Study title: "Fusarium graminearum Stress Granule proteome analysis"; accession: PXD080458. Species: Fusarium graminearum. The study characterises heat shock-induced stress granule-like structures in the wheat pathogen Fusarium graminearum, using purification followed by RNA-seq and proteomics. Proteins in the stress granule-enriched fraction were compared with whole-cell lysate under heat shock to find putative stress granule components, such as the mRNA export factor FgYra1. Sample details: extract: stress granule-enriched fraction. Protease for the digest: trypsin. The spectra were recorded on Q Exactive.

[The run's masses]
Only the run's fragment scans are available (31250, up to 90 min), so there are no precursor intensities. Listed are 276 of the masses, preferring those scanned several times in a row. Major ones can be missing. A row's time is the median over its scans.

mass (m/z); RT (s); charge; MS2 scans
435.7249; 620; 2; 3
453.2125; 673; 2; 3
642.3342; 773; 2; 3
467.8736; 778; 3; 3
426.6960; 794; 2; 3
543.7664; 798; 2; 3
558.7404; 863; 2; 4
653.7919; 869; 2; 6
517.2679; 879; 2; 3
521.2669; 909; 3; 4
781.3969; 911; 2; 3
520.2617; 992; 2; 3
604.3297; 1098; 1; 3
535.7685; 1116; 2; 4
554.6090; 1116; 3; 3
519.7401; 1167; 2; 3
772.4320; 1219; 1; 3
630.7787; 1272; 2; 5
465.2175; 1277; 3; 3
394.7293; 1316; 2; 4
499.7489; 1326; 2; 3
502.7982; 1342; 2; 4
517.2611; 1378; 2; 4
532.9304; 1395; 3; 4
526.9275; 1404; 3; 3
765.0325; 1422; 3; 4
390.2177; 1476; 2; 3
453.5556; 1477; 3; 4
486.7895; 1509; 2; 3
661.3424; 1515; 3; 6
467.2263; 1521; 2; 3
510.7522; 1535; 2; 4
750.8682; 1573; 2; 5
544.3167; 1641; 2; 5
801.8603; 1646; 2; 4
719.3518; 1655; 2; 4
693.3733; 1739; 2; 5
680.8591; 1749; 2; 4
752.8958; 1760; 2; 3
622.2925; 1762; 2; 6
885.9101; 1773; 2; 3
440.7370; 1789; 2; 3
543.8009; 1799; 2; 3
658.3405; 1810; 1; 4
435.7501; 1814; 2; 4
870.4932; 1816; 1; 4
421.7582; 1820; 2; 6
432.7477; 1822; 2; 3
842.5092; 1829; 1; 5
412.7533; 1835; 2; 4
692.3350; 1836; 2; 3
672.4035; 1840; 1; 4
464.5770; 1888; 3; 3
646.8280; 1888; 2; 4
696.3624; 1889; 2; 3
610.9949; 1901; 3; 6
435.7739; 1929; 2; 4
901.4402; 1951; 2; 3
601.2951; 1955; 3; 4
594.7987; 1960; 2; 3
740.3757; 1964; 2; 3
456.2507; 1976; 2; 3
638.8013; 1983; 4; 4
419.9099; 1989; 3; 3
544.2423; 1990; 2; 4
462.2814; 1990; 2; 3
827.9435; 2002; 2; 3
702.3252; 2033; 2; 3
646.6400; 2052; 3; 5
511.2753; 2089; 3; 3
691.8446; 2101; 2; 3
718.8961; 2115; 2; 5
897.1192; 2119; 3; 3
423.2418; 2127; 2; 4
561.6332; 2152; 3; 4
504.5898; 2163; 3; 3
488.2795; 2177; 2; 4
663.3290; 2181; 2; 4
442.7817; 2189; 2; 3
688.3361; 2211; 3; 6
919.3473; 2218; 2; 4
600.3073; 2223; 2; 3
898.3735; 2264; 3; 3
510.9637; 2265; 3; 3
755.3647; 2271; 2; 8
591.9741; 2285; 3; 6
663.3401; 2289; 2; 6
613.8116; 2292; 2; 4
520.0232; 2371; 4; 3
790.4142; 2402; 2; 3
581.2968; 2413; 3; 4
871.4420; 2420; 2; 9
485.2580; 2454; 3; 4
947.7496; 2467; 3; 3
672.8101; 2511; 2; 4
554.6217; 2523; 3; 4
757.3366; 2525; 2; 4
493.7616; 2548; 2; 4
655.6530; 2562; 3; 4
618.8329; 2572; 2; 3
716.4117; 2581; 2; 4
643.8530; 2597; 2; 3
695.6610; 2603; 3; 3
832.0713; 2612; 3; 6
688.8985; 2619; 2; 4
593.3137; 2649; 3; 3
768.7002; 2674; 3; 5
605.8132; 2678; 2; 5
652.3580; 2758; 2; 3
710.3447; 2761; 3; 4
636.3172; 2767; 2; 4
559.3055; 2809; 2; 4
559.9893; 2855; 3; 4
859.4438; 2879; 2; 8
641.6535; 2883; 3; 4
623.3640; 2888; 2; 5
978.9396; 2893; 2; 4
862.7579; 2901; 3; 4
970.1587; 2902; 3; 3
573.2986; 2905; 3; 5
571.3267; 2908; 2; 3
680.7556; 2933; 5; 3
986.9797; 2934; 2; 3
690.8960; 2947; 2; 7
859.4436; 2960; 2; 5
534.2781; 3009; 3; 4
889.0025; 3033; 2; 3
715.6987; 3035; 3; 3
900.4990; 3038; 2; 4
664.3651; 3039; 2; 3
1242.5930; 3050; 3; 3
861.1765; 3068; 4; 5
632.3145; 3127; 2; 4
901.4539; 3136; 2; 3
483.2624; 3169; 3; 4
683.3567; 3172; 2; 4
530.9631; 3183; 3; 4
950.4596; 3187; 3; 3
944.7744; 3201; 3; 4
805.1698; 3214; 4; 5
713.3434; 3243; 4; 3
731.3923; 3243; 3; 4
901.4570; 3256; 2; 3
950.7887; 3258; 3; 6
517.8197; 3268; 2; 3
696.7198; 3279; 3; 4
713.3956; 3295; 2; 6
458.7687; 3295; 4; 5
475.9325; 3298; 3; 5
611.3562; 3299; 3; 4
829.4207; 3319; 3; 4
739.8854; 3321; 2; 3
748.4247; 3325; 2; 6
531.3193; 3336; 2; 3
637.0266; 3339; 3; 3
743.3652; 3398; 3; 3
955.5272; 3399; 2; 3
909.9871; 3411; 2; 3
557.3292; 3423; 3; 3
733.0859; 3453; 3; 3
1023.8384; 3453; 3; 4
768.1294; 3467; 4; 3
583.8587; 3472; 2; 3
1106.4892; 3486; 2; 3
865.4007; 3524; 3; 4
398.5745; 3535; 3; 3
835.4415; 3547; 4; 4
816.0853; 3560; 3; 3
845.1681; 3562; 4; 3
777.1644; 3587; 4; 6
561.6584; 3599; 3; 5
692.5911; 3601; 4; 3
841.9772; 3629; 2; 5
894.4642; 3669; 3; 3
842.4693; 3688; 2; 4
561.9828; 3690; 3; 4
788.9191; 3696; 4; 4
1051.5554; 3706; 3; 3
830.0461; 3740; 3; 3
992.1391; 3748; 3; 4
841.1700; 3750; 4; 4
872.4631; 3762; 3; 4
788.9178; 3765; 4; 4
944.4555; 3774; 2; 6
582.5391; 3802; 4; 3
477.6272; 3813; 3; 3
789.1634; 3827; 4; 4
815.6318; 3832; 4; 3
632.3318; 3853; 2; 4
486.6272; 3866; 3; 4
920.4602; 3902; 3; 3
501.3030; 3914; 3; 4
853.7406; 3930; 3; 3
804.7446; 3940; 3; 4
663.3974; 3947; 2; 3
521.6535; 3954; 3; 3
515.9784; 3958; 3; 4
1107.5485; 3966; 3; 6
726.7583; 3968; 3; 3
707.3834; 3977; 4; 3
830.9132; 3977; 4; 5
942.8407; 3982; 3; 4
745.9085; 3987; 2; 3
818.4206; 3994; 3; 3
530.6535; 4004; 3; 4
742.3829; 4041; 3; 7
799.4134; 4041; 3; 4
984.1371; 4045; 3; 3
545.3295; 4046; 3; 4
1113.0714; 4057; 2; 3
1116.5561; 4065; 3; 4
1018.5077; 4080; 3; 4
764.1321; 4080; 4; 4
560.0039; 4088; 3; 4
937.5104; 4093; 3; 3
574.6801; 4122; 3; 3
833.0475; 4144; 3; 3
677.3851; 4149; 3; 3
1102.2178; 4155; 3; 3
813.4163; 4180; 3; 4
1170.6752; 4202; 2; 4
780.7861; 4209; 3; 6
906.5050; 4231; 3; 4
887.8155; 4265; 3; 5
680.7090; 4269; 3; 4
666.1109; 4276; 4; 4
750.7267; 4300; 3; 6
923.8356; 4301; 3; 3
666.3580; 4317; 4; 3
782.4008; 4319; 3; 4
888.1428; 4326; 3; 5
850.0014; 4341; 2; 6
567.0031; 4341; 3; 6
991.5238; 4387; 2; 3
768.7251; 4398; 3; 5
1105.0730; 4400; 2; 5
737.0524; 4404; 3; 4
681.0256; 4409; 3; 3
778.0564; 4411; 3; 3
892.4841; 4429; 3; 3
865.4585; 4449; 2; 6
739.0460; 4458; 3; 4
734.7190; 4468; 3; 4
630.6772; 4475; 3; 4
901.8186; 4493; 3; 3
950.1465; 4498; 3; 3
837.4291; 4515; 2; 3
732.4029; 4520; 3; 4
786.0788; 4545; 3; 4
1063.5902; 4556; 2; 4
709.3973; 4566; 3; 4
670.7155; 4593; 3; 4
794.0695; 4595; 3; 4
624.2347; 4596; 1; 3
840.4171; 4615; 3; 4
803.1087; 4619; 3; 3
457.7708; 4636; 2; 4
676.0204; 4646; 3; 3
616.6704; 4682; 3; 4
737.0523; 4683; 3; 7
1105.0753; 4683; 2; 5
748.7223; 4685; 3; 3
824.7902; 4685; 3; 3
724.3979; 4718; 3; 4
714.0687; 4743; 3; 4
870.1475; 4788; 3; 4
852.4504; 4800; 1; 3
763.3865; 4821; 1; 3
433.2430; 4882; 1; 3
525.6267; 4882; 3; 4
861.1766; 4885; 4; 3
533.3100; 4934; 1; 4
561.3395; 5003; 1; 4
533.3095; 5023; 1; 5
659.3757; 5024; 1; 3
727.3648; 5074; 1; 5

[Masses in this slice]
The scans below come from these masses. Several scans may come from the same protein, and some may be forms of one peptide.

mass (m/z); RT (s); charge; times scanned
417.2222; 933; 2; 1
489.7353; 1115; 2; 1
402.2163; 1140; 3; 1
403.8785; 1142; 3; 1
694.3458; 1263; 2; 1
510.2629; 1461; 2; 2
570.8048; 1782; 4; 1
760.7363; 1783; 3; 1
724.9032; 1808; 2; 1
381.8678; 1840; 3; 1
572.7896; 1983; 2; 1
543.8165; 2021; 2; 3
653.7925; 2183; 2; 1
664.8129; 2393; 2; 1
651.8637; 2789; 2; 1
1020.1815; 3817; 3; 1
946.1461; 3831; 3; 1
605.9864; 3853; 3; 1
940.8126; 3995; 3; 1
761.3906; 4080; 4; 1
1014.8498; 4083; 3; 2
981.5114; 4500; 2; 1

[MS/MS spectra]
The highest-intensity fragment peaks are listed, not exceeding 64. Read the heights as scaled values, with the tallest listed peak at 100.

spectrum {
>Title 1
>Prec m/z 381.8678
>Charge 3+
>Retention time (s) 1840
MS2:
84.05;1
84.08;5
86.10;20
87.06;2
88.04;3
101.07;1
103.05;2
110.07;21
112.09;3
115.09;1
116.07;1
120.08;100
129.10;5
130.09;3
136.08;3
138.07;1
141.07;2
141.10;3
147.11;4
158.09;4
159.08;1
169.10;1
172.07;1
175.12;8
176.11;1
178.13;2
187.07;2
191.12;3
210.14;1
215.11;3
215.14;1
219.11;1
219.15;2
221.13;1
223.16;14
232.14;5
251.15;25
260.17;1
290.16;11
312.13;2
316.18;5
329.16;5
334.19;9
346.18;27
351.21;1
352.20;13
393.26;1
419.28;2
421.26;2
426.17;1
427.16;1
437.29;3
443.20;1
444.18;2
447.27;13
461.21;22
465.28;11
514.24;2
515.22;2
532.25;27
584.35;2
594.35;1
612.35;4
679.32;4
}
Candidate: HITIFADNGR
ID confidence: secure, 99%
Close rivals: none in contention
Peaks accounted for: 86.10 is L/I immonium; 87.06 is N immonium; 88.04 is D immonium; 110.07 is H immonium; 112.09 is R-NH3 immonium; 120.08 is F immonium; 158.09 is y1-NH3; 159.08 is int AD-CO; 172.07 is int NG; 175.12 is y1; 187.07 is int AD; 191.12 is int FA-CO; 215.11 is y2-NH3; 215.14 is int IT; 219.11 is int FA; 223.16 is a2; 232.14 is y2; 251.15 is b2; 329.16 is y3-NH3; 334.19 is b3-H2O; 346.18 is y3; 352.20 is b3; 437.29 is a4; 443.20 is y4-H2O; 444.18 is y4-NH3; 447.27 is b4-H2O; 461.21 is y4; 465.28 is b4; 514.24 is y5-H2O; 515.22 is y5-NH3; 532.25 is y5; 584.35 is a5; 594.35 is b5-H2O; 612.35 is b5; 679.32 is y6

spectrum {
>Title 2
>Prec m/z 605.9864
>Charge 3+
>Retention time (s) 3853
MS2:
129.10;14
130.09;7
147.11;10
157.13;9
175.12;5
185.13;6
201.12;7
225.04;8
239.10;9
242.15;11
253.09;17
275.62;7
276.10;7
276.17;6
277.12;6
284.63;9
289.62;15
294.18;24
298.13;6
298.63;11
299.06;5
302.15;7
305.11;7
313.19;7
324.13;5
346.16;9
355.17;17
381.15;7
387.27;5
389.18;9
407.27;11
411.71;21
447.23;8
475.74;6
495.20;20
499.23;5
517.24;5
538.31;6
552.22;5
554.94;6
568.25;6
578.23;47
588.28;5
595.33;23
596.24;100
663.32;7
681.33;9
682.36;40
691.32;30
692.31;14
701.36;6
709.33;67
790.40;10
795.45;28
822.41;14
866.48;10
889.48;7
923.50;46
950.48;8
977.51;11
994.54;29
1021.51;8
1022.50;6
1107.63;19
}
Candidate: HDAGNTILAGALSGMLFK
ID confidence: secure, 99%
Close rivals: none in contention
Peaks accounted for: 129.10 is y1-H2O; 130.09 is y1-NH3; 147.11 is y1; 157.13 is int LA-CO; 185.13 is int LA; 201.12 is int LS; 239.10 is b5-H2O++; 242.15 is int LAG; 253.09 is b2; 276.10 is int SGM; 276.17 is y2-H2O; 289.62 is b6-H2O++; 294.18 is y2; 298.63 is b6++; 302.15 is int GML; 313.19 is int LAGA; 324.13 is b3; 346.16 is b7-H2O++; 355.17 is b7++; 381.15 is b4; 389.18 is int LSGM; 407.27 is y3; 411.71 is b8++; 447.23 is b9++; 475.74 is b10++; 495.20 is b5; 538.31 is y4; 568.25 is a6; 578.23 is b6-H2O; 595.33 is y5; 596.24 is b6; 681.33 is a7; 682.36 is y6; 691.32 is b7-H2O; 709.33 is b7; 795.45 is y7; 822.41 is b8; 866.48 is y8; 923.50 is y9; 950.48 is b10; 977.51 is y10-NH3; 994.54 is y10; 1021.51 is b11; 1107.63 is y11

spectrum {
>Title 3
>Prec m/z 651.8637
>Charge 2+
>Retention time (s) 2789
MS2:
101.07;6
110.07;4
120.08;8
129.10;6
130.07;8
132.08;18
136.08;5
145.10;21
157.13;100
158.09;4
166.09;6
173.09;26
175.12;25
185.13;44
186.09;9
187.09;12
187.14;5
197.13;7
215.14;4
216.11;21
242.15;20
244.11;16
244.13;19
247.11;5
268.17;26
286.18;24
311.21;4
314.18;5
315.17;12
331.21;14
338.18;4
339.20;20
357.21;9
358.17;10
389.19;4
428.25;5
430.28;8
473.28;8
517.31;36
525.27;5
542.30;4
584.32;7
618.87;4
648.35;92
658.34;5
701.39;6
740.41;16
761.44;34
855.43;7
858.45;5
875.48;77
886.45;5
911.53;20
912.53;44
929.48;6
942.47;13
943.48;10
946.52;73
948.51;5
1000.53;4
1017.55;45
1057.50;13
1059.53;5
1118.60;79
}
Candidate: AITAANIMSVGVR
ID confidence: secure, 99%
Close rivals: none in contention
Peaks accounted for: 145.10 is int TA-CO; 157.13 is a2; 158.09 is y1-NH3; 173.09 is int TA; 175.12 is y1; 185.13 is b2; 186.09 is int AN; 187.14 is int IT-CO; 197.13 is int IT-H2O; 215.14 is int IT; 244.13 is int TAA; 268.17 is b3-H2O; 286.18 is b3; 314.18 is y3-NH3; 331.21 is y3; 339.20 is b4-H2O; 357.21 is b4; 358.17 is int TAAN; 428.25 is b5; 430.28 is y4; 517.31 is y5; 525.27 is b6-NH3; 542.30 is b6; 648.35 is y6; 761.44 is y7; 858.45 is y8-NH3; 875.48 is y8; 929.48 is y9-NH3; 946.52 is y9; 1000.53 is y10-NH3; 1017.55 is y10; 1118.60 is y11
Likely interfering peptide: AAVM(ox)PLLDLGQR [z=2] - 242.15 is b3; 389.19 is b4; 473.28 is y4; 701.39 is y6; 911.53 is y8

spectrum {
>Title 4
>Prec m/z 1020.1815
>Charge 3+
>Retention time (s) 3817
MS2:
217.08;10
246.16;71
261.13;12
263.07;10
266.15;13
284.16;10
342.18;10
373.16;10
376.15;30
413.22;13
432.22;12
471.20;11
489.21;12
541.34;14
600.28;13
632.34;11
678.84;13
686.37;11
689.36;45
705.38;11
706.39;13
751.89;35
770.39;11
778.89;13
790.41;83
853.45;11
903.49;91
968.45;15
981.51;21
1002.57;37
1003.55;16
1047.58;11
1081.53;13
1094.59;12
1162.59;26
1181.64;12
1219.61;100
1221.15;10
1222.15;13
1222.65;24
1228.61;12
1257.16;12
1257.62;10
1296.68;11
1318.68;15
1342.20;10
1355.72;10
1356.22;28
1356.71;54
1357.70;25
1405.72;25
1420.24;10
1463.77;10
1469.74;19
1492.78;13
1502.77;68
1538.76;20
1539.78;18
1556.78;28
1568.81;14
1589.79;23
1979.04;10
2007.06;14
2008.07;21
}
Candidate: LM(ox)DPASVTHIFQLSPSVGC(cam)VITGSIADAR
ID confidence: secure, 99%
Close rivals: none in contention
Peaks accounted for: 246.16 is y2; 261.13 is b2; 263.07 is int M(ox)D; 266.15 is int PSV-H2O; 284.16 is int PSV; 376.15 is b3; 432.22 is y4; 600.28 is int PSVGC(cam)V; 632.34 is y6; 678.84 is b12++; 689.36 is y7; 751.89 is y15++; 770.39 is b14-NH3++; 778.89 is b14++; 790.41 is y8; 903.49 is y9; 968.45 is b9; 1002.57 is y10; 1081.53 is b10; 1162.59 is y11; 1219.61 is y12; 1228.61 is b11; 1257.62 is b24++; 1318.68 is y13; 1342.20 is y26++; 1405.72 is y14; 1469.74 is b13; 1492.78 is b14-CH4SO; 1502.77 is y15; 1538.76 is b14-H2O; 1556.78 is b14; 1589.79 is y16

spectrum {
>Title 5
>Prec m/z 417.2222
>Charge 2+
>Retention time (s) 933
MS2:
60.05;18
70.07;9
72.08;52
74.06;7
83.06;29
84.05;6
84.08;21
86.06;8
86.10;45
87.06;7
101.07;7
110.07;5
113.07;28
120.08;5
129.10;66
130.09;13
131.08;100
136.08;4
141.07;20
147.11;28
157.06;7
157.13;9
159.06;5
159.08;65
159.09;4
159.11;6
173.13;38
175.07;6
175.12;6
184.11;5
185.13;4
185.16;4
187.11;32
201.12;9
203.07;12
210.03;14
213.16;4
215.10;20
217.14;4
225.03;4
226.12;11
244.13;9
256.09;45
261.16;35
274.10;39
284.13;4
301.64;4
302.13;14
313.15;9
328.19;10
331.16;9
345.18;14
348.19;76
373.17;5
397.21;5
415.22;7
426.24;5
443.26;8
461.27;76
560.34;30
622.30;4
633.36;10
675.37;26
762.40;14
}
Candidate: ASDVLSNK
ID confidence: secure, 99%
Close rivals: none in contention
Peaks accounted for: 60.05 is S immonium; 72.08 is V immonium; 84.08 is K-NH3 immonium; 86.10 is L/I immonium; 87.06 is N immonium; 129.10 is y1-H2O; 130.09 is y1-NH3; 131.08 is a2; 141.07 is b2-H2O; 147.11 is y1; 159.08 is b2; 173.13 is int LS-CO; 175.07 is int SD-CO; 185.16 is int VL-CO; 187.11 is int DV-CO; 201.12 is int LS; 203.07 is int SD; 213.16 is int VL; 215.10 is int DV; 244.13 is y2-NH3; 256.09 is b3-H2O; 261.16 is y2; 274.10 is b3; 284.13 is int SDV-H2O; 302.13 is int SDV; 328.19 is int DVL; 331.16 is y3-NH3; 345.18 is a4; 348.19 is y3; 373.17 is b4; 415.22 is int SDVL; 443.26 is y4-H2O; 461.27 is y4; 560.34 is y5; 675.37 is y6; 762.40 is y7

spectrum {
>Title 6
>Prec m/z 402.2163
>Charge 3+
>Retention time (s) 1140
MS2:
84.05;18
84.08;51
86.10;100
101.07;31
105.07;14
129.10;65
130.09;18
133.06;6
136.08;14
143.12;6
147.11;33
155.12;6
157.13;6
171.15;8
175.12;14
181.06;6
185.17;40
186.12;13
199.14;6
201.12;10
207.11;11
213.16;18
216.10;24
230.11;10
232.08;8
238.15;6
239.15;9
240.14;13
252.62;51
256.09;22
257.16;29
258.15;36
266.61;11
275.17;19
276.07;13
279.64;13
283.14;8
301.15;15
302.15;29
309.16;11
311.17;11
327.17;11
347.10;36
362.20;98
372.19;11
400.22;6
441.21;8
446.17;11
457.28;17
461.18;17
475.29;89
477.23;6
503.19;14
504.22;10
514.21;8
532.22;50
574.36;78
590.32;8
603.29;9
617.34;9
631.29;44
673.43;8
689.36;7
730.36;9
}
Candidate: GKDC(cam)AVVLSQK
ID confidence: secure, 99%
Close rivals: none in contention
Peaks accounted for: 84.05 is Q-NH3 immonium; 84.08 is K-NH3 immonium; 86.10 is L/I immonium; 101.07 is Q immonium; 129.10 is y1-H2O; 130.09 is y1-NH3; 147.11 is y1; 171.15 is int VV-CO; 185.17 is int VL-CO; 186.12 is b2; 199.14 is int VV; 201.12 is int LS; 213.16 is int VL; 216.10 is int SQ; 232.08 is int C(cam)A; 238.15 is y4++; 257.16 is y2-H2O; 258.15 is y2-NH3; 266.61 is b5++; 275.17 is y2; 276.07 is int DC(cam); 283.14 is b3-H2O; 301.15 is b3; 347.10 is int DC(cam)A; 362.20 is y3; 446.17 is int DC(cam)AV; 457.28 is y4-H2O; 461.18 is b4; 475.29 is y4; 504.22 is a5; 514.21 is b5-H2O; 532.22 is b5; 574.36 is y5; 603.29 is a6; 631.29 is b6; 673.43 is y6; 730.36 is b7

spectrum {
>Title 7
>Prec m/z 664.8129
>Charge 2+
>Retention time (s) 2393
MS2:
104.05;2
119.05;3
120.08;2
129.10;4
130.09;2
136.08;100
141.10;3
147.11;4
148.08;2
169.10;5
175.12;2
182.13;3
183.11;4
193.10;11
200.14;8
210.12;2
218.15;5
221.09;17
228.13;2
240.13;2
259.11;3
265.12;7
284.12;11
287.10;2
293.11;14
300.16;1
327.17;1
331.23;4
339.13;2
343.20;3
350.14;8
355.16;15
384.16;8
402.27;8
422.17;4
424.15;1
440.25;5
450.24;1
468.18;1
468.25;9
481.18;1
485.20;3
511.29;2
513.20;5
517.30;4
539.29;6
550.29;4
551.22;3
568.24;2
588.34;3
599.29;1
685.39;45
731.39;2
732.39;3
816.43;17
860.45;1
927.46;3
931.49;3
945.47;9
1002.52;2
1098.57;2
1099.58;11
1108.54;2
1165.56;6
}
Candidate: YGYEMPADALAK
ID confidence: secure, 99%
Close rivals: none in contention
Peaks accounted for: 104.05 is M immonium; 129.10 is y1-H2O; 130.09 is y1-NH3; 136.08 is Y immonium; 141.10 is int PA-CO; 147.11 is y1; 169.10 is int PA; 193.10 is a2; 200.14 is y2-H2O; 218.15 is y2; 221.09 is b2; 265.12 is int YE-CO; 284.12 is int PAD; 293.11 is int YE; 331.23 is y3; 343.20 is y7++; 350.14 is int GYE; 355.16 is int PADA; 384.16 is b3; 402.27 is y4; 424.15 is int YEM; 468.25 is int PADAL; 481.18 is int GYEM; 485.20 is a4; 513.20 is b4; 517.30 is y5; 539.29 is int PADALA; 588.34 is y6; 685.39 is y7; 816.43 is y8; 927.46 is y9-H2O; 945.47 is y9; 1108.54 is y10; 1165.56 is y11

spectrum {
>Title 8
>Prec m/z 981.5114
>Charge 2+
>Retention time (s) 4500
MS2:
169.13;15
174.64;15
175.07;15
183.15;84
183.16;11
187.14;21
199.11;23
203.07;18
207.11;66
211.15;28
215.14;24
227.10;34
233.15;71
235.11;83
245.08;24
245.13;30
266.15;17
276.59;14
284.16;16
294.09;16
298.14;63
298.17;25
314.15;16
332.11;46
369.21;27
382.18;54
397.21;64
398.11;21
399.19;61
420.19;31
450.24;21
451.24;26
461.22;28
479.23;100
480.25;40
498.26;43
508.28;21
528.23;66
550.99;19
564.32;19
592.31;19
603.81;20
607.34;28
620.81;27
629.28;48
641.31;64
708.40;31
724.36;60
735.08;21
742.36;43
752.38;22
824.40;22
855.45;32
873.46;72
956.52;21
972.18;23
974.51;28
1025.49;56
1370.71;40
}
Candidate: SFFPIPEAVTPVSDELTL
ID confidence: probable, 90%
Close rivals: none in contention
Peaks accounted for: 207.11 is a2; 215.14 is y2-H2O; 233.15 is y2; 235.11 is b2; 266.15 is int PVS-H2O; 284.16 is int PVS; 298.14 is int PEA; 332.11 is int SDE; 369.21 is int AVTP; 382.18 is b3; 397.21 is int PEAV; 399.19 is int PVSD; 451.24 is a4; 461.22 is b4-H2O; 479.23 is b4; 498.26 is int PEAVT; 508.28 is int PIPEA; 528.23 is int PVSDE; 607.34 is int PIPEAV; 641.31 is int PVSDEL; 855.45 is y8-H2O; 873.46 is y8; 974.51 is y9; 1370.71 is y13

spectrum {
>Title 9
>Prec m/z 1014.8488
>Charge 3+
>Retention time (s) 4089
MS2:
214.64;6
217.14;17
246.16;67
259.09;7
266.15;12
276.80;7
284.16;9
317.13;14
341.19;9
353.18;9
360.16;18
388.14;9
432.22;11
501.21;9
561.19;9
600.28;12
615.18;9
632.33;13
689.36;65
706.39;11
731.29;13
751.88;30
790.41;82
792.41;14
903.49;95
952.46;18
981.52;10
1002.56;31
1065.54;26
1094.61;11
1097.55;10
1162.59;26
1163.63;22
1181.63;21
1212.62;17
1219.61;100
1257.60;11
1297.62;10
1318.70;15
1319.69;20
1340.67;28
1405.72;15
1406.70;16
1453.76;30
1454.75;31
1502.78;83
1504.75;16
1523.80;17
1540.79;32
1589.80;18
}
Compared with scan 4, this peptide measures about 16.00 Da lighter. The peaks in common include that scan's y10, y11, y12, y13, y14, y15, y15++ and y16. Moved by the same mass: that scan's b3 to 360.16, b9 to 952.46, b10 to 1065.54, b11 to 1212.62, b13 to 1453.76.
Candidate: LMDPASVTHIFQLSPSVGC(cam)VITGSIADAR
ID confidence: secure, 99%
Close rivals: none in contention
Peaks accounted for: 217.14 is a2; 246.16 is y2; 266.15 is int PSV-H2O; 284.16 is int PSV; 317.13 is int VGC(cam); 341.19 is int PSVG; 360.16 is b3; 432.22 is y4; 600.28 is int PSVGC(cam)V; 632.33 is y6; 689.36 is y7; 751.88 is y15++; 790.41 is y8; 903.49 is y9; 952.46 is b9; 1002.56 is y10; 1065.54 is b10; 1162.59 is y11; 1212.62 is b11; 1219.61 is y12; 1318.70 is y13; 1340.67 is b12; 1405.72 is y14; 1453.76 is b13; 1454.75 is b13 isotope; 1502.78 is y15; 1540.79 is b14; 1589.80 is y16

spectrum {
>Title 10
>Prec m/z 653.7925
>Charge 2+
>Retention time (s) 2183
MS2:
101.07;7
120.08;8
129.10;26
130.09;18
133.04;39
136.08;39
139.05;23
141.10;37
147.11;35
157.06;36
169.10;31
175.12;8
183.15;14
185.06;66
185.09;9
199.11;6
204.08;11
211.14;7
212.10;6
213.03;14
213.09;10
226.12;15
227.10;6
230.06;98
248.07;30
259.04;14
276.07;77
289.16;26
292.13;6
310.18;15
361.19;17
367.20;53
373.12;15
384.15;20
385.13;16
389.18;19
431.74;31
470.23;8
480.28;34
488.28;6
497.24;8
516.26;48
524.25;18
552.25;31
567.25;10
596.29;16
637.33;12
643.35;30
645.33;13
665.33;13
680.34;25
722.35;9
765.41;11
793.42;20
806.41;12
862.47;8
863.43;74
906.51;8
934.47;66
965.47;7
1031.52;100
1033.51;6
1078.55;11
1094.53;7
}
Candidate: C(cam)DPAGYYIGYK
ID confidence: secure, 99%
Close rivals: none in contention
Peaks accounted for: 129.10 is y1-H2O; 130.09 is y1-NH3; 133.04 is a1; 136.08 is Y immonium; 141.10 is int PA-CO; 147.11 is y1; 169.10 is int PA; 185.09 is int DP-CO; 213.09 is int DP; 226.12 is int PAG; 248.07 is a2; 276.07 is b2; 292.13 is int AGY; 310.18 is y2; 367.20 is y3; 373.12 is b3; 384.15 is int GYY; 389.18 is int PAGY; 480.28 is y4; 497.24 is int GYYI; 516.26 is y9++; 552.25 is int PAGYY; 643.35 is y5; 665.33 is int PAGYYI; 806.41 is y6; 863.43 is y7; 934.47 is y8; 1031.52 is y9

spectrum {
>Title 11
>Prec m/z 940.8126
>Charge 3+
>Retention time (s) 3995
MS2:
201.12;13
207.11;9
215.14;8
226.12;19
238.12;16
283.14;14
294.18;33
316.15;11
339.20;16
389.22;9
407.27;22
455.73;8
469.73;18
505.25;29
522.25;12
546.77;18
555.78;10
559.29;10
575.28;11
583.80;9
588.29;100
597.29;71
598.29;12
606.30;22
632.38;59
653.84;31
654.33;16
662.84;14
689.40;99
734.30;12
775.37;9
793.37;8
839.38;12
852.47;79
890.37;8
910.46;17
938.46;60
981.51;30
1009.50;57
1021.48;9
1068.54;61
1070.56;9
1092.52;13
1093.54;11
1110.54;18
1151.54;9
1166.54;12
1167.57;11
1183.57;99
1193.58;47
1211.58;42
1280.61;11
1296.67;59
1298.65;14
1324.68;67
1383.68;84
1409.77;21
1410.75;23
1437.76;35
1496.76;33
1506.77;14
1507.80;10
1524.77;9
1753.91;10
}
Candidate: AYMRPYGVATTLISLDSEYGPQLFK
ID confidence: secure, 99%
Close rivals: none in contention
Peaks accounted for: 201.12 is int IS; 207.11 is a2; 215.14 is int TL; 226.12 is int PQ; 283.14 is int GPQ; 294.18 is y2; 316.15 is int SLD; 339.20 is int PQL; 389.22 is int QLF; 407.27 is y3; 469.73 is b8++; 505.25 is b9++; 522.25 is b4; 546.77 is b10-H2O++; 555.78 is b10++; 597.29 is b11-H2O++; 606.30 is b11++; 632.38 is y5; 653.84 is b12-H2O++; 654.33 is b12-NH3++; 662.84 is b12++; 689.40 is y6; 839.38 is b7; 852.47 is y7; 910.46 is a8; 938.46 is b8; 981.51 is y8; 1009.50 is b9; 1068.54 is y9; 1092.52 is b10-H2O; 1110.54 is b10; 1166.54 is y10-NH3; 1183.57 is y10; 1193.58 is b11-H2O; 1211.58 is b11; 1324.68 is b12; 1383.68 is y12; 1409.77 is a13; 1437.76 is b13; 1496.76 is y13; 1506.77 is b14-H2O

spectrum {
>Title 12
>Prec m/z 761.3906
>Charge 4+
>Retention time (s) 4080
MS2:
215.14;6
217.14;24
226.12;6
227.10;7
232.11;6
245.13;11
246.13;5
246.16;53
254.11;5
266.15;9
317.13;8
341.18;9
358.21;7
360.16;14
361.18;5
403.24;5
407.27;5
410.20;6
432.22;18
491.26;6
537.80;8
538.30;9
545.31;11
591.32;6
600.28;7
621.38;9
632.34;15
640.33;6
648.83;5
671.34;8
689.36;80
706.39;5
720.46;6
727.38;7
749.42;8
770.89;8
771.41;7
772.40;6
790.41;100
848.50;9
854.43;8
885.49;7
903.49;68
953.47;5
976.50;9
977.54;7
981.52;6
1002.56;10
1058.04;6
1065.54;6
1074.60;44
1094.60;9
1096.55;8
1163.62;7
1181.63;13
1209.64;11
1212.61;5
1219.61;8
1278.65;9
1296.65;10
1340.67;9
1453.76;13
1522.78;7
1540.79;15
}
Same neutral mass as scan 9, at another charge and at about the same time. Recurring here: that scan's y2, y4, y6, y7, y8, y9, y10 and y12.
Candidate: LMDPASVTHIFQLSPSVGC(cam)VITGSIADAR
ID confidence: secure, 99%
Close rivals: none in contention
Peaks accounted for: 215.14 is int IT; 217.14 is a2; 245.13 is b2; 246.16 is y2; 317.13 is int VGC(cam); 341.18 is int PSVG; 360.16 is b3; 361.18 is y3; 432.22 is y4; 545.31 is y5; 600.28 is int PSVGC(cam)V; 632.34 is y6; 671.34 is y7-H2O; 689.36 is y7; 727.38 is b13++; 770.89 is b14++; 772.40 is y8-H2O; 790.41 is y8; 854.43 is b16-NH3++; 885.49 is y9-H2O; 903.49 is y9; 1002.56 is y10; 1065.54 is b10; 1212.61 is b11; 1219.61 is y12; 1340.67 is b12; 1453.76 is b13; 1522.78 is b14-H2O; 1540.79 is b14

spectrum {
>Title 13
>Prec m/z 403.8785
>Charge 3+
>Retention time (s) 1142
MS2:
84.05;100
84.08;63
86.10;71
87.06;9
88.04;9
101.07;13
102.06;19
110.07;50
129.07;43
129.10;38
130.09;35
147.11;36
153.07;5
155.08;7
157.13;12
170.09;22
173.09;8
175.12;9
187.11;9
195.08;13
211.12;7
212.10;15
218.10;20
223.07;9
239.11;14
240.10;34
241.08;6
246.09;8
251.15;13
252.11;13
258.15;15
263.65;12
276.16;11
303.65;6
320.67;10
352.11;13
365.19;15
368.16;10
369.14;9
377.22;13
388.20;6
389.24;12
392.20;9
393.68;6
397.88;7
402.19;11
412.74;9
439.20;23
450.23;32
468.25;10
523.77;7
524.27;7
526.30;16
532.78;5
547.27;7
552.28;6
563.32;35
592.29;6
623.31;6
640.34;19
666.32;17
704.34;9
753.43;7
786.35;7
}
Candidate: QQEALNHLEK
ID confidence: secure, 99%
Close rivals: none in contention
Peaks accounted for: 84.05 is E-H2O immonium; 84.08 is K-NH3 immonium; 86.10 is L/I immonium; 87.06 is N immonium; 101.07 is a1; 102.06 is E immonium; 110.07 is H immonium; 129.10 is y1-H2O; 130.09 is y1-NH3; 147.11 is y1; 239.11 is b2-H2O; 240.10 is b2-NH3; 251.15 is int HL; 252.11 is int NH; 258.15 is y2-H2O; 263.65 is y4++; 276.16 is y2; 320.67 is y5++; 365.19 is int LNH; 368.16 is b3-H2O; 369.14 is b3-NH3; 377.22 is y6++; 389.24 is y3; 397.88 is precursor-H2O+++; 402.19 is b7-H2O++; 412.74 is y7++; 439.20 is b4-H2O; 468.25 is y8-H2O++; 526.30 is y4; 532.78 is y9-NH3++; 552.28 is b5-H2O; 623.31 is y5-NH3; 640.34 is y5; 666.32 is b6-H2O; 753.43 is y6

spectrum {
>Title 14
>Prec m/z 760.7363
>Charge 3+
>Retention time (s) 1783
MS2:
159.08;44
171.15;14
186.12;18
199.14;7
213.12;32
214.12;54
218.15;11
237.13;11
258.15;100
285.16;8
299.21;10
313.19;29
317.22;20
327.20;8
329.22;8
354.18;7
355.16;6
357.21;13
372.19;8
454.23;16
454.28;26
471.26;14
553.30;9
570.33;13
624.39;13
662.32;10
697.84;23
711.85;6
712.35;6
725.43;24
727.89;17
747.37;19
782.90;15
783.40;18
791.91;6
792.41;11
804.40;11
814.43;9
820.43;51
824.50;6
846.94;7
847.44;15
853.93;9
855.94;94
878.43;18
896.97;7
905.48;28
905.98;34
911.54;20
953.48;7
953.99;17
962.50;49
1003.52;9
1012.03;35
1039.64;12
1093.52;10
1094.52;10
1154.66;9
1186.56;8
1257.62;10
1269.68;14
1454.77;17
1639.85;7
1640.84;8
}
Candidate: SAVVNVAGQGQDDKSVTGIHVAK
ID confidence: secure, 99%
Close rivals: none in contention
Peaks accounted for: 159.08 is b2; 171.15 is int VV-CO; 186.12 is int VN-CO; 199.14 is int VV; 214.12 is int VN; 218.15 is y2; 237.13 is int HV; 258.15 is b3; 285.16 is int NVA; 299.21 is y3-H2O; 313.19 is int VVN; 317.22 is y3; 329.22 is a4; 357.21 is b4; 454.23 is b5-NH3; 454.28 is y4; 471.26 is b5; 553.30 is b6-NH3; 570.33 is b6; 624.39 is y6; 725.43 is y7; 727.89 is y14++; 782.90 is y15-H2O++; 783.40 is y15-NH3++; 791.91 is y15++; 792.41 is y15++ isotope; 820.43 is y16++; 824.50 is y8; 846.94 is y17-H2O++; 847.44 is y17-NH3++; 855.94 is y17++; 896.97 is y18-NH3++; 905.48 is y18++; 905.98 is y18++ isotope; 911.54 is y9; 953.48 is y19-H2O++; 953.99 is y19-NH3++; 962.50 is y19++; 1003.52 is y20-NH3++; 1012.03 is y20++; 1039.64 is y10; 1154.66 is y11; 1269.68 is y12; 1454.77 is y14; 1639.85 is y16

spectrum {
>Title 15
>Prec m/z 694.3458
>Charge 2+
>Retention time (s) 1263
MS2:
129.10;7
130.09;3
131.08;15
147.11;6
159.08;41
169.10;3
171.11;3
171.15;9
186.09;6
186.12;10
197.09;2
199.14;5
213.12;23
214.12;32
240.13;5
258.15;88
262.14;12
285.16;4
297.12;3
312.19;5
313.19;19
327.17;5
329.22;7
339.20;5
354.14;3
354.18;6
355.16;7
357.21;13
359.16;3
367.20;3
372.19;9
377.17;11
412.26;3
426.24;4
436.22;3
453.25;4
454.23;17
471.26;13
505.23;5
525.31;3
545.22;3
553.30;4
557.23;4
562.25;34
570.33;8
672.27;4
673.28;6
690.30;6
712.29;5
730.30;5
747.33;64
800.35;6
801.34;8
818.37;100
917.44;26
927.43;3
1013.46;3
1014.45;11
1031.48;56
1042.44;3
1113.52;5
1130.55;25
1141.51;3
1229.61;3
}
Against scan 14, the neutral mass is about 892.51 Da lighter. The peaks in common include scan 14's b2, b3, b4, b5 and b6. Shifted by that mass: scan 14's y12 to 377.17 (y3 here), y14 to 562.25 (y5 here), y16 to 747.33 (y7 here).
Candidate: SAVVNVAGQGQDDK
ID confidence: secure, 99%
Close rivals: none in contention
Peaks accounted for: 129.10 is y1-H2O; 130.09 is y1-NH3; 131.08 is a2; 147.11 is y1; 159.08 is b2; 171.11 is int AV; 171.15 is int VV-CO; 186.09 is int GQ; 186.12 is int VN-CO; 199.14 is int VV; 214.12 is int VN; 240.13 is b3-H2O; 258.15 is b3; 262.14 is y2; 285.16 is int NVA; 313.19 is int VVN; 329.22 is a4; 339.20 is b4-H2O; 357.21 is b4; 359.16 is y3-H2O; 377.17 is y3; 412.26 is int VVNV; 453.25 is b5-H2O; 454.23 is b5-NH3; 471.26 is b5; 505.23 is y4; 545.22 is y5-NH3; 553.30 is b6-NH3; 562.25 is y5; 570.33 is b6; 673.28 is y6-NH3; 690.30 is y6; 730.30 is y7-NH3; 747.33 is y7; 800.35 is y8-H2O; 801.34 is y8-NH3; 818.37 is y8; 917.44 is y9; 1013.46 is y10-H2O; 1014.45 is y10-NH3; 1031.48 is y10; 1113.52 is y11-NH3; 1130.55 is y11; 1229.61 is y12

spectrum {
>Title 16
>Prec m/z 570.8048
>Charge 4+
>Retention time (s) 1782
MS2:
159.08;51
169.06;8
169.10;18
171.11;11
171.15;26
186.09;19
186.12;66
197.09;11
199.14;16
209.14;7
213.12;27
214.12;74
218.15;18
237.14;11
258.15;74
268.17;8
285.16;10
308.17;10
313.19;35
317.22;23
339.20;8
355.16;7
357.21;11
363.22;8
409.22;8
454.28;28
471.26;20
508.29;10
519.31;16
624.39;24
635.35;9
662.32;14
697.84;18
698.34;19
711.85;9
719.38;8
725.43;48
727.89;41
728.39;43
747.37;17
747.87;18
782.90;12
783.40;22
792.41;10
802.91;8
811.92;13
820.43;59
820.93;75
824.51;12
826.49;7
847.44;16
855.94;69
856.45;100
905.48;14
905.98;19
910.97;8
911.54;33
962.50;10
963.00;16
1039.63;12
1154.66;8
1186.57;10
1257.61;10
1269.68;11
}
Same neutral mass as scan 14, in a different charge state and at about the same time. Shared peaks include that scan's y10, y11, y12, y14++, y16++, y17++, y18++ and y19++.
Candidate: SAVVNVAGQGQDDKSVTGIHVAK
ID confidence: secure, 99%
Close rivals: none in contention
Peaks accounted for: 159.08 is b2; 171.11 is int AV; 171.15 is int VV-CO; 186.09 is int GQ; 186.12 is int VN-CO; 199.14 is int VV; 209.14 is int HV-CO; 214.12 is int VN; 218.15 is y2; 237.14 is int HV; 258.15 is b3; 285.16 is int NVA; 308.17 is int GIH; 313.19 is int VVN; 317.22 is y3; 339.20 is b4-H2O; 357.21 is b4; 363.22 is y7++; 409.22 is int TGIH; 454.28 is y4; 471.26 is b5; 624.39 is y6; 635.35 is y12++; 719.38 is y14-NH3++; 725.43 is y7; 727.89 is y14++; 728.39 is y14++ isotope; 783.40 is y15-NH3++; 811.92 is y16-NH3++; 820.43 is y16++; 820.93 is y16++ isotope; 824.51 is y8; 847.44 is y17-NH3++; 855.94 is y17++; 856.45 is y17++ isotope; 905.48 is y18++; 905.98 is y18++ isotope; 911.54 is y9; 962.50 is y19++; 963.00 is y19++ isotope; 1039.63 is y10; 1154.66 is y11; 1269.68 is y12

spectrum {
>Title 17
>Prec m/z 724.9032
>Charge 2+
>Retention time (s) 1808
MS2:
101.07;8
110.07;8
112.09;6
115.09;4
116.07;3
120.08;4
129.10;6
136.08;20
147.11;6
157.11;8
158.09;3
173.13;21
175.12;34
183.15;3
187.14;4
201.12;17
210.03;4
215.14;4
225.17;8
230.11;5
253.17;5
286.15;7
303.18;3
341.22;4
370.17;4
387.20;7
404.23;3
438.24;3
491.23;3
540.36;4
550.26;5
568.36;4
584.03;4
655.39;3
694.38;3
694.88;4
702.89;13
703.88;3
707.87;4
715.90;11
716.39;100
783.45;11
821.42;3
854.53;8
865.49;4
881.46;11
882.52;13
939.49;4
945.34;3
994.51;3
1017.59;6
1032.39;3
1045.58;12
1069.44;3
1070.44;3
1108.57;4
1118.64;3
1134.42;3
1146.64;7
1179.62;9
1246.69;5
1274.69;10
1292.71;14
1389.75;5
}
Candidate: RLANISQVYTQR
ID confidence: secure, 99%
Close rivals: none in contention
Peaks accounted for: 101.07 is Q immonium; 112.09 is R-NH3 immonium; 136.08 is Y immonium; 157.11 is y1-H2O; 158.09 is y1-NH3; 173.13 is int IS-CO; 175.12 is y1; 201.12 is int IS; 230.11 is int TQ; 253.17 is b2-NH3; 286.15 is y2-NH3; 303.18 is y2; 341.22 is b3; 387.20 is y3-NH3; 404.23 is y3; 438.24 is b4-NH3; 540.36 is a5; 550.26 is y4-NH3; 568.36 is b5; 655.39 is b6; 715.90 is precursor-H2O++; 716.39 is precursor-NH3++; 783.45 is b7; 854.53 is a8; 865.49 is b8-NH3; 881.46 is y7; 882.52 is b8; 994.51 is y8; 1017.59 is a9; 1045.58 is b9; 1108.57 is y9; 1118.64 is a10; 1146.64 is b10; 1179.62 is y10; 1246.69 is a11; 1274.69 is b11; 1292.71 is y11

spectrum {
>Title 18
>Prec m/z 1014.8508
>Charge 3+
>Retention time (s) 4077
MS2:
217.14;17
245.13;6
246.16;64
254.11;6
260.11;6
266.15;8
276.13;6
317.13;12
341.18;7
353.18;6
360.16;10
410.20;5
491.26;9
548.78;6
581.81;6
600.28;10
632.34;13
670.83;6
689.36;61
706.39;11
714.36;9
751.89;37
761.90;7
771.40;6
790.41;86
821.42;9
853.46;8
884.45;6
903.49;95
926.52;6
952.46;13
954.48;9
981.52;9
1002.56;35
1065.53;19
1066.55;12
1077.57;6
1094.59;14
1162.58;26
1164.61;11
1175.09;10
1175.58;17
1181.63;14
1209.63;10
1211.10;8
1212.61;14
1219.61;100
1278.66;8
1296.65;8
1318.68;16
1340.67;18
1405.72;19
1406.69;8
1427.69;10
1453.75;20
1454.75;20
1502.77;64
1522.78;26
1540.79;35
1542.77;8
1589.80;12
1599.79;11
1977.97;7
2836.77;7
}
The same neutral mass as scan 12, at another charge and at about the same time. Recurring here: scan 12's b14, y2, y6, y7, y8, y9, y10 and y12.
Candidate: LMDPASVTHIFQLSPSVGC(cam)VITGSIADAR
ID confidence: secure, 99%
Close rivals: none in contention
Peaks accounted for: 217.14 is a2; 245.13 is b2; 246.16 is y2; 260.11 is int C(cam)V; 276.13 is int FQ; 317.13 is int VGC(cam); 341.18 is int PSVG; 360.16 is b3; 600.28 is int PSVGC(cam)V; 632.34 is y6; 670.83 is b12++; 689.36 is y7; 714.36 is b7; 751.89 is y15++; 761.90 is b14-H2O++; 790.41 is y8; 903.49 is y9; 952.46 is b9; 1002.56 is y10; 1065.53 is b10; 1162.58 is y11; 1212.61 is b11; 1219.61 is y12; 1318.68 is y13; 1340.67 is b12; 1405.72 is y14; 1453.75 is b13; 1454.75 is b13 isotope; 1502.77 is y15; 1522.78 is b14-H2O; 1540.79 is b14; 1589.80 is y16

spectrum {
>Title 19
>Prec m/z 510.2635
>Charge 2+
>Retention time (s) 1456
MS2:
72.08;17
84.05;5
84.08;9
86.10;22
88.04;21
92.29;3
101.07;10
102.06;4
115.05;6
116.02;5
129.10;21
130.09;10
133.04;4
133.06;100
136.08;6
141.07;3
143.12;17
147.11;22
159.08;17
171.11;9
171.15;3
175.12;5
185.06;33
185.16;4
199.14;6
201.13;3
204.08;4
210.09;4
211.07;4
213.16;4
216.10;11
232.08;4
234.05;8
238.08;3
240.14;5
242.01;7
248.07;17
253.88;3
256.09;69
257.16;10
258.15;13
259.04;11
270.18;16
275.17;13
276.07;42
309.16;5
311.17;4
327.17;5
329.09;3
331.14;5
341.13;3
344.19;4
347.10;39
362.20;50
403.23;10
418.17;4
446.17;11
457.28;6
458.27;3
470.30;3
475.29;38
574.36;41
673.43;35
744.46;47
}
Compared with scan 6, the neutral mass is about 185.11 Da lighter. Shared peaks include that scan's y1, y2, y3, y4, y5 and y6. Shifted by that mass: scan 6's b4 to 276.07 (b2 here), b5 to 347.10 (b3 here), b6 to 446.17 (b4 here).
Candidate: DC(cam)AVVLSQK
ID confidence: secure, 99%
Close rivals: none in contention
Peaks accounted for: 72.08 is V immonium; 84.05 is Q-NH3 immonium; 84.08 is K-NH3 immonium; 86.10 is L/I immonium; 88.04 is a1; 101.07 is Q immonium; 129.10 is y1-H2O; 130.09 is y1-NH3; 133.04 is C(cam) immonium; 143.12 is int AV-CO; 147.11 is y1; 171.11 is int AV; 171.15 is int VV-CO; 185.16 is int VL-CO; 199.14 is int VV; 201.13 is int LS; 204.08 is int C(cam)A-CO; 213.16 is int VL; 216.10 is int SQ; 232.08 is int C(cam)A; 248.07 is a2; 257.16 is y2-H2O; 258.15 is y2-NH3; 270.18 is int AVV; 275.17 is y2; 276.07 is b2; 329.09 is b3-H2O; 331.14 is int C(cam)AV; 344.19 is y3-H2O; 347.10 is b3; 362.20 is y3; 446.17 is b4; 457.28 is y4-H2O; 475.29 is y4; 574.36 is y5; 673.43 is y6; 744.46 is y7

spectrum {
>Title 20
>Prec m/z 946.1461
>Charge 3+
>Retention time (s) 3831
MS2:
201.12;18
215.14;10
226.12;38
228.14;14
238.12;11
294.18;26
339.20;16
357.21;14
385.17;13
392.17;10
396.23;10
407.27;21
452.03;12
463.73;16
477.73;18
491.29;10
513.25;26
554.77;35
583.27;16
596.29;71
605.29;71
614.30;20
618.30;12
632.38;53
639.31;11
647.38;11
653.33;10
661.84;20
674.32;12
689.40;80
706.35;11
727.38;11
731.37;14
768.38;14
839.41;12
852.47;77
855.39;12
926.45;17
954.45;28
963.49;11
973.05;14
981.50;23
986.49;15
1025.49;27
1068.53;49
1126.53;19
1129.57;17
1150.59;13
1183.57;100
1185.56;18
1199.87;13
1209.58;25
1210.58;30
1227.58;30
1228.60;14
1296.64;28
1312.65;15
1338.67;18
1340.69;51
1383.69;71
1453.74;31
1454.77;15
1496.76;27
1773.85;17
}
Against scan 11, this peptide measures about 16.00 Da heavier. The peaks in common include scan 11's y5, y6, y7, y8, y9, y10, y12 and y13. Shifted by that mass, divided by the ion's charge: scan 11's b7 to 855.39, b8 to 954.45, b8++ to 477.73, b9 to 1025.49, b9++ to 513.25.
Candidate: AYM(ox)RPYGVATTLISLDSEYGPQLFK
ID confidence: secure, 99%
Close rivals: none in contention
Peaks accounted for: 201.12 is int IS; 215.14 is int TL; 226.12 is int PQ; 228.14 is int GVA; 294.18 is y2; 339.20 is int PQL; 396.23 is int GPQL; 407.27 is y3; 477.73 is b8++; 513.25 is b9++; 554.77 is b10-H2O++; 583.27 is y10-H2O++; 605.29 is b11-H2O++; 614.30 is b11++; 632.38 is y5; 661.84 is b12-H2O++; 689.40 is y6; 727.38 is b13++; 852.47 is y7; 855.39 is b7; 926.45 is a8; 954.45 is b8; 963.49 is y8-H2O; 981.50 is y8; 1025.49 is b9; 1068.53 is y9; 1126.53 is b10; 1183.57 is y10; 1209.58 is b11-H2O; 1210.58 is b11-H2O isotope; 1227.58 is b11; 1296.64 is y11; 1340.69 is b12; 1383.69 is y12; 1453.74 is b13; 1496.76 is y13

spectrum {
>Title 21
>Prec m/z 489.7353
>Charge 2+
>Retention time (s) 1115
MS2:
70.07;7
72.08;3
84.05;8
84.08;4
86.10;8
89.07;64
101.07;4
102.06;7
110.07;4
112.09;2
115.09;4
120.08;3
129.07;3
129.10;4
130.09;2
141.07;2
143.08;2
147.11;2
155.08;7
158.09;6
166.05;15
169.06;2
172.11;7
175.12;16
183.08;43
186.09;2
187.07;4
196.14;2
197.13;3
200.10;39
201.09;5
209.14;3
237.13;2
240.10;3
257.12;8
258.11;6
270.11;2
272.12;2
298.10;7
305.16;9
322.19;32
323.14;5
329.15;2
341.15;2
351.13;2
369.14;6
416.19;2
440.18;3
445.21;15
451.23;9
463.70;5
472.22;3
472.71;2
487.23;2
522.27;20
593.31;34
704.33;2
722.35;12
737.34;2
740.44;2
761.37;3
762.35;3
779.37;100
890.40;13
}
Candidate: AQGEAAEFR
ID confidence: secure, 99%
Close rivals: none in contention
Peaks accounted for: 84.05 is E-H2O immonium; 101.07 is Q immonium; 102.06 is E immonium; 112.09 is R-NH3 immonium; 115.09 is int AA-CO; 120.08 is F immonium; 143.08 is int AA; 158.09 is y1-NH3; 169.06 is int GE-H2O; 172.11 is a2; 175.12 is y1; 183.08 is b2-NH3; 186.09 is int QG; 187.07 is int GE; 200.10 is b2; 201.09 is int EA; 240.10 is b3-NH3; 257.12 is b3; 258.11 is int GEA; 272.12 is int EAA; 305.16 is y2-NH3; 322.19 is y2; 329.15 is int GEAA; 369.14 is b4-NH3; 440.18 is b5-NH3; 445.21 is y8-H2O++; 451.23 is y3; 522.27 is y4; 593.31 is y5; 704.33 is y6-H2O; 722.35 is y6; 761.37 is y7-H2O; 762.35 is y7-NH3; 779.37 is y7; 890.40 is y8-NH3

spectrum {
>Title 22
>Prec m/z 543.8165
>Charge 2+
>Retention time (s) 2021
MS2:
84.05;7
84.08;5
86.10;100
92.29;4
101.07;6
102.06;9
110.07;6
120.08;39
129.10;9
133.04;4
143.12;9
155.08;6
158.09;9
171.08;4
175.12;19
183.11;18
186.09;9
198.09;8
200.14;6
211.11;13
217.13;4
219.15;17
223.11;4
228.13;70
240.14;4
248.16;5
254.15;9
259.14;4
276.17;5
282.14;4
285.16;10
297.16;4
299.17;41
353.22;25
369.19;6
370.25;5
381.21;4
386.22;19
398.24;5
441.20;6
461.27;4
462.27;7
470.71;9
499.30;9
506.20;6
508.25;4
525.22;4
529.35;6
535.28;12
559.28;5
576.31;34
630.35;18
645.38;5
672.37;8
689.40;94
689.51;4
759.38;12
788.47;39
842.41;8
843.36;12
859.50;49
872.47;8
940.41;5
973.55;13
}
Candidate: LNAVLNSVTR
ID confidence: secure, 99%
Close rivals: none in contention
Peaks accounted for: 86.10 is L/I immonium; 158.09 is y1-NH3; 175.12 is y1; 186.09 is int NA; 200.14 is a2; 211.11 is b2-NH3; 228.13 is b2; 259.14 is y2-NH3; 276.17 is y2; 282.14 is b3-NH3; 285.16 is int NAV; 299.17 is b3; 370.25 is a4; 381.21 is b4-NH3; 398.24 is b4; 462.27 is y4; 559.28 is y5-NH3; 576.31 is y5; 672.37 is y6-NH3; 689.40 is y6; 788.47 is y7; 859.50 is y8; 973.55 is y9

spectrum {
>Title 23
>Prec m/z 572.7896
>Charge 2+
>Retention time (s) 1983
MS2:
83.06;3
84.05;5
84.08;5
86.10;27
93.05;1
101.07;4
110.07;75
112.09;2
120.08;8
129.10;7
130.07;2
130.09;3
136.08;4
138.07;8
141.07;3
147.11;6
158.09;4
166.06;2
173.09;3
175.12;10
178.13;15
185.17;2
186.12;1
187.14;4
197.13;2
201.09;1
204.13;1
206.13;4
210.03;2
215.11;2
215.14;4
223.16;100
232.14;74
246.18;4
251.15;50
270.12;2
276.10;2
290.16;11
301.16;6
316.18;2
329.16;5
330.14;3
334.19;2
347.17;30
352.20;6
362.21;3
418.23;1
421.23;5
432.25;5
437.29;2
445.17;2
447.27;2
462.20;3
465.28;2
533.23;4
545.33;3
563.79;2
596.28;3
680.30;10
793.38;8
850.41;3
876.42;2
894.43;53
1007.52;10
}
Against scan 1, the neutral mass is about 0.98 Da heavier. Shared peaks include that scan's b2, b3, b4, y1 and y2. Shifted by that mass: that scan's y3 to 347.17, y4 to 462.20, y5 to 533.23, y6 to 680.30.
Candidate: HITIFADN(deam)GR
ID confidence: secure, 99%
Close rivals: none in contention
Peaks accounted for: 86.10 is L/I immonium; 110.07 is H immonium; 112.09 is R-NH3 immonium; 120.08 is F immonium; 158.09 is y1-NH3; 175.12 is y1; 187.14 is int IT-CO; 197.13 is int IT-H2O; 215.11 is y2-NH3; 215.14 is int IT; 223.16 is a2; 232.14 is y2; 251.15 is b2; 329.16 is y3-H2O; 330.14 is y3-NH3; 334.19 is b3-H2O; 347.17 is y3; 352.20 is b3; 362.21 is int TIF; 437.29 is a4; 445.17 is y4-NH3; 447.27 is b4-H2O; 462.20 is y4; 465.28 is b4; 533.23 is y5; 563.79 is precursor-H2O++; 680.30 is y6; 793.38 is y7; 876.42 is y8-H2O; 894.43 is y8; 1007.52 is y9

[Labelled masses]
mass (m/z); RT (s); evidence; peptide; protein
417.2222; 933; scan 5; ASDVLSNK; Altered inheritance of mitochondria protein 24, mitochondrial (A0A2H3G1E1)
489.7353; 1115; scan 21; AQGEAAEFR; Chromosome 1, complete genome (I1S0M2)
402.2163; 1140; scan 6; GKDC(cam)AVVLSQK; Chromosome 1, complete genome (I1S0M2)
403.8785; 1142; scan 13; QQEALNHLEK; Chromosome 1, complete genome (I1S0M2)
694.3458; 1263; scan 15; SAVVNVAGQGQDDK; Altered inheritance of mitochondria protein 24, mitochondrial (A0A2H3G1E1)
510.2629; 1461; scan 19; DC(cam)AVVLSQK; Chromosome 1, complete genome (I1S0M2)
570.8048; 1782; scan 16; SAVVNVAGQGQDDKSVTGIHVAK; Altered inheritance of mitochondria protein 24, mitochondrial (A0A2H3G1E1)
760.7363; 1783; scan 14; SAVVNVAGQGQDDKSVTGIHVAK; Altered inheritance of mitochondria protein 24, mitochondrial (A0A2H3G1E1)
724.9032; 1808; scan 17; RLANISQVYTQR; Chromosome 1, complete genome (I1S0M2)
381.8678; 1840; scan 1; HITIFADNGR; Chromosome 1, complete genome (I1S0M2)
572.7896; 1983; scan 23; HITIFADN(deam)GR; Chromosome 1, complete genome (I1S0M2)
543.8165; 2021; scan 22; LNAVLNSVTR; Mitochondrial import inner membrane translocase subunit tim23 (A0A2H3HPN1)
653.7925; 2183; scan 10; C(cam)DPAGYYIGYK; Chromosome 1, complete genome (I1S0M2)
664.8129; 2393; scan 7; YGYEMPADALAK; Chromosome 1, complete genome (I1S0M2)
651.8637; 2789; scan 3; AITAANIMSVGVR; Chromosome 1, complete genome (I1S0M2)
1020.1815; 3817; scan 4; LM(ox)DPASVTHIFQLSPSVGC(cam)VITGSIADAR; Chromosome 1, complete genome (I1S0M2)
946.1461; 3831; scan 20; AYM(ox)RPYGVATTLISLDSEYGPQLFK; Chromosome 1, complete genome (I1S0M2)
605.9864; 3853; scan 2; HDAGNTILAGALSGMLFK; Mitochondrial import inner membrane translocase subunit tim23 (A0A2H3HPN1)
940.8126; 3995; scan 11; AYMRPYGVATTLISLDSEYGPQLFK; Chromosome 1, complete genome (I1S0M2)
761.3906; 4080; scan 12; LMDPASVTHIFQLSPSVGC(cam)VITGSIADAR; Chromosome 1, complete genome (I1S0M2)
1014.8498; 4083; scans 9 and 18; LMDPASVTHIFQLSPSVGC(cam)VITGSIADAR; Chromosome 1, complete genome (I1S0M2)
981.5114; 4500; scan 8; SFFPIPEAVTPVSDELTL; Mitochondrial import inner membrane translocase subunit tim23 (A0A2H3HPN1)

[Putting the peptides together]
- Scans 1, 3, 4, 6, 7, 9, 10, 11, 12, 13, 17, 18, 19, 20, 21 and 23: 11 peptides of Chromosome 1, complete genome (FGRAMPH1_01T07659, I1S0M2, Gibberella zeae). These scans cover residues 9-18, 28-51, 57-85, 91-99, 102-161 and 169-178 of its 253 residues.
- Scans 2, 8 and 22: 3 peptides of Mitochondrial import inner membrane translocase subunit tim23 (FUG_LOCUS459907, A0A2H3HPN1, Gibberella zeae). These scans cover residues 140-149, 179-196 and 224-241 of its 241 residues.
- Scans 5, 14, 15 and 16: 3 peptides of Altered inheritance of mitochondria protein 24, mitochondrial (FUG_LOCUS356327, A0A2H3G1E1, Gibberella zeae). These scans cover residues 310-317 and 350-372 of its 392 residues.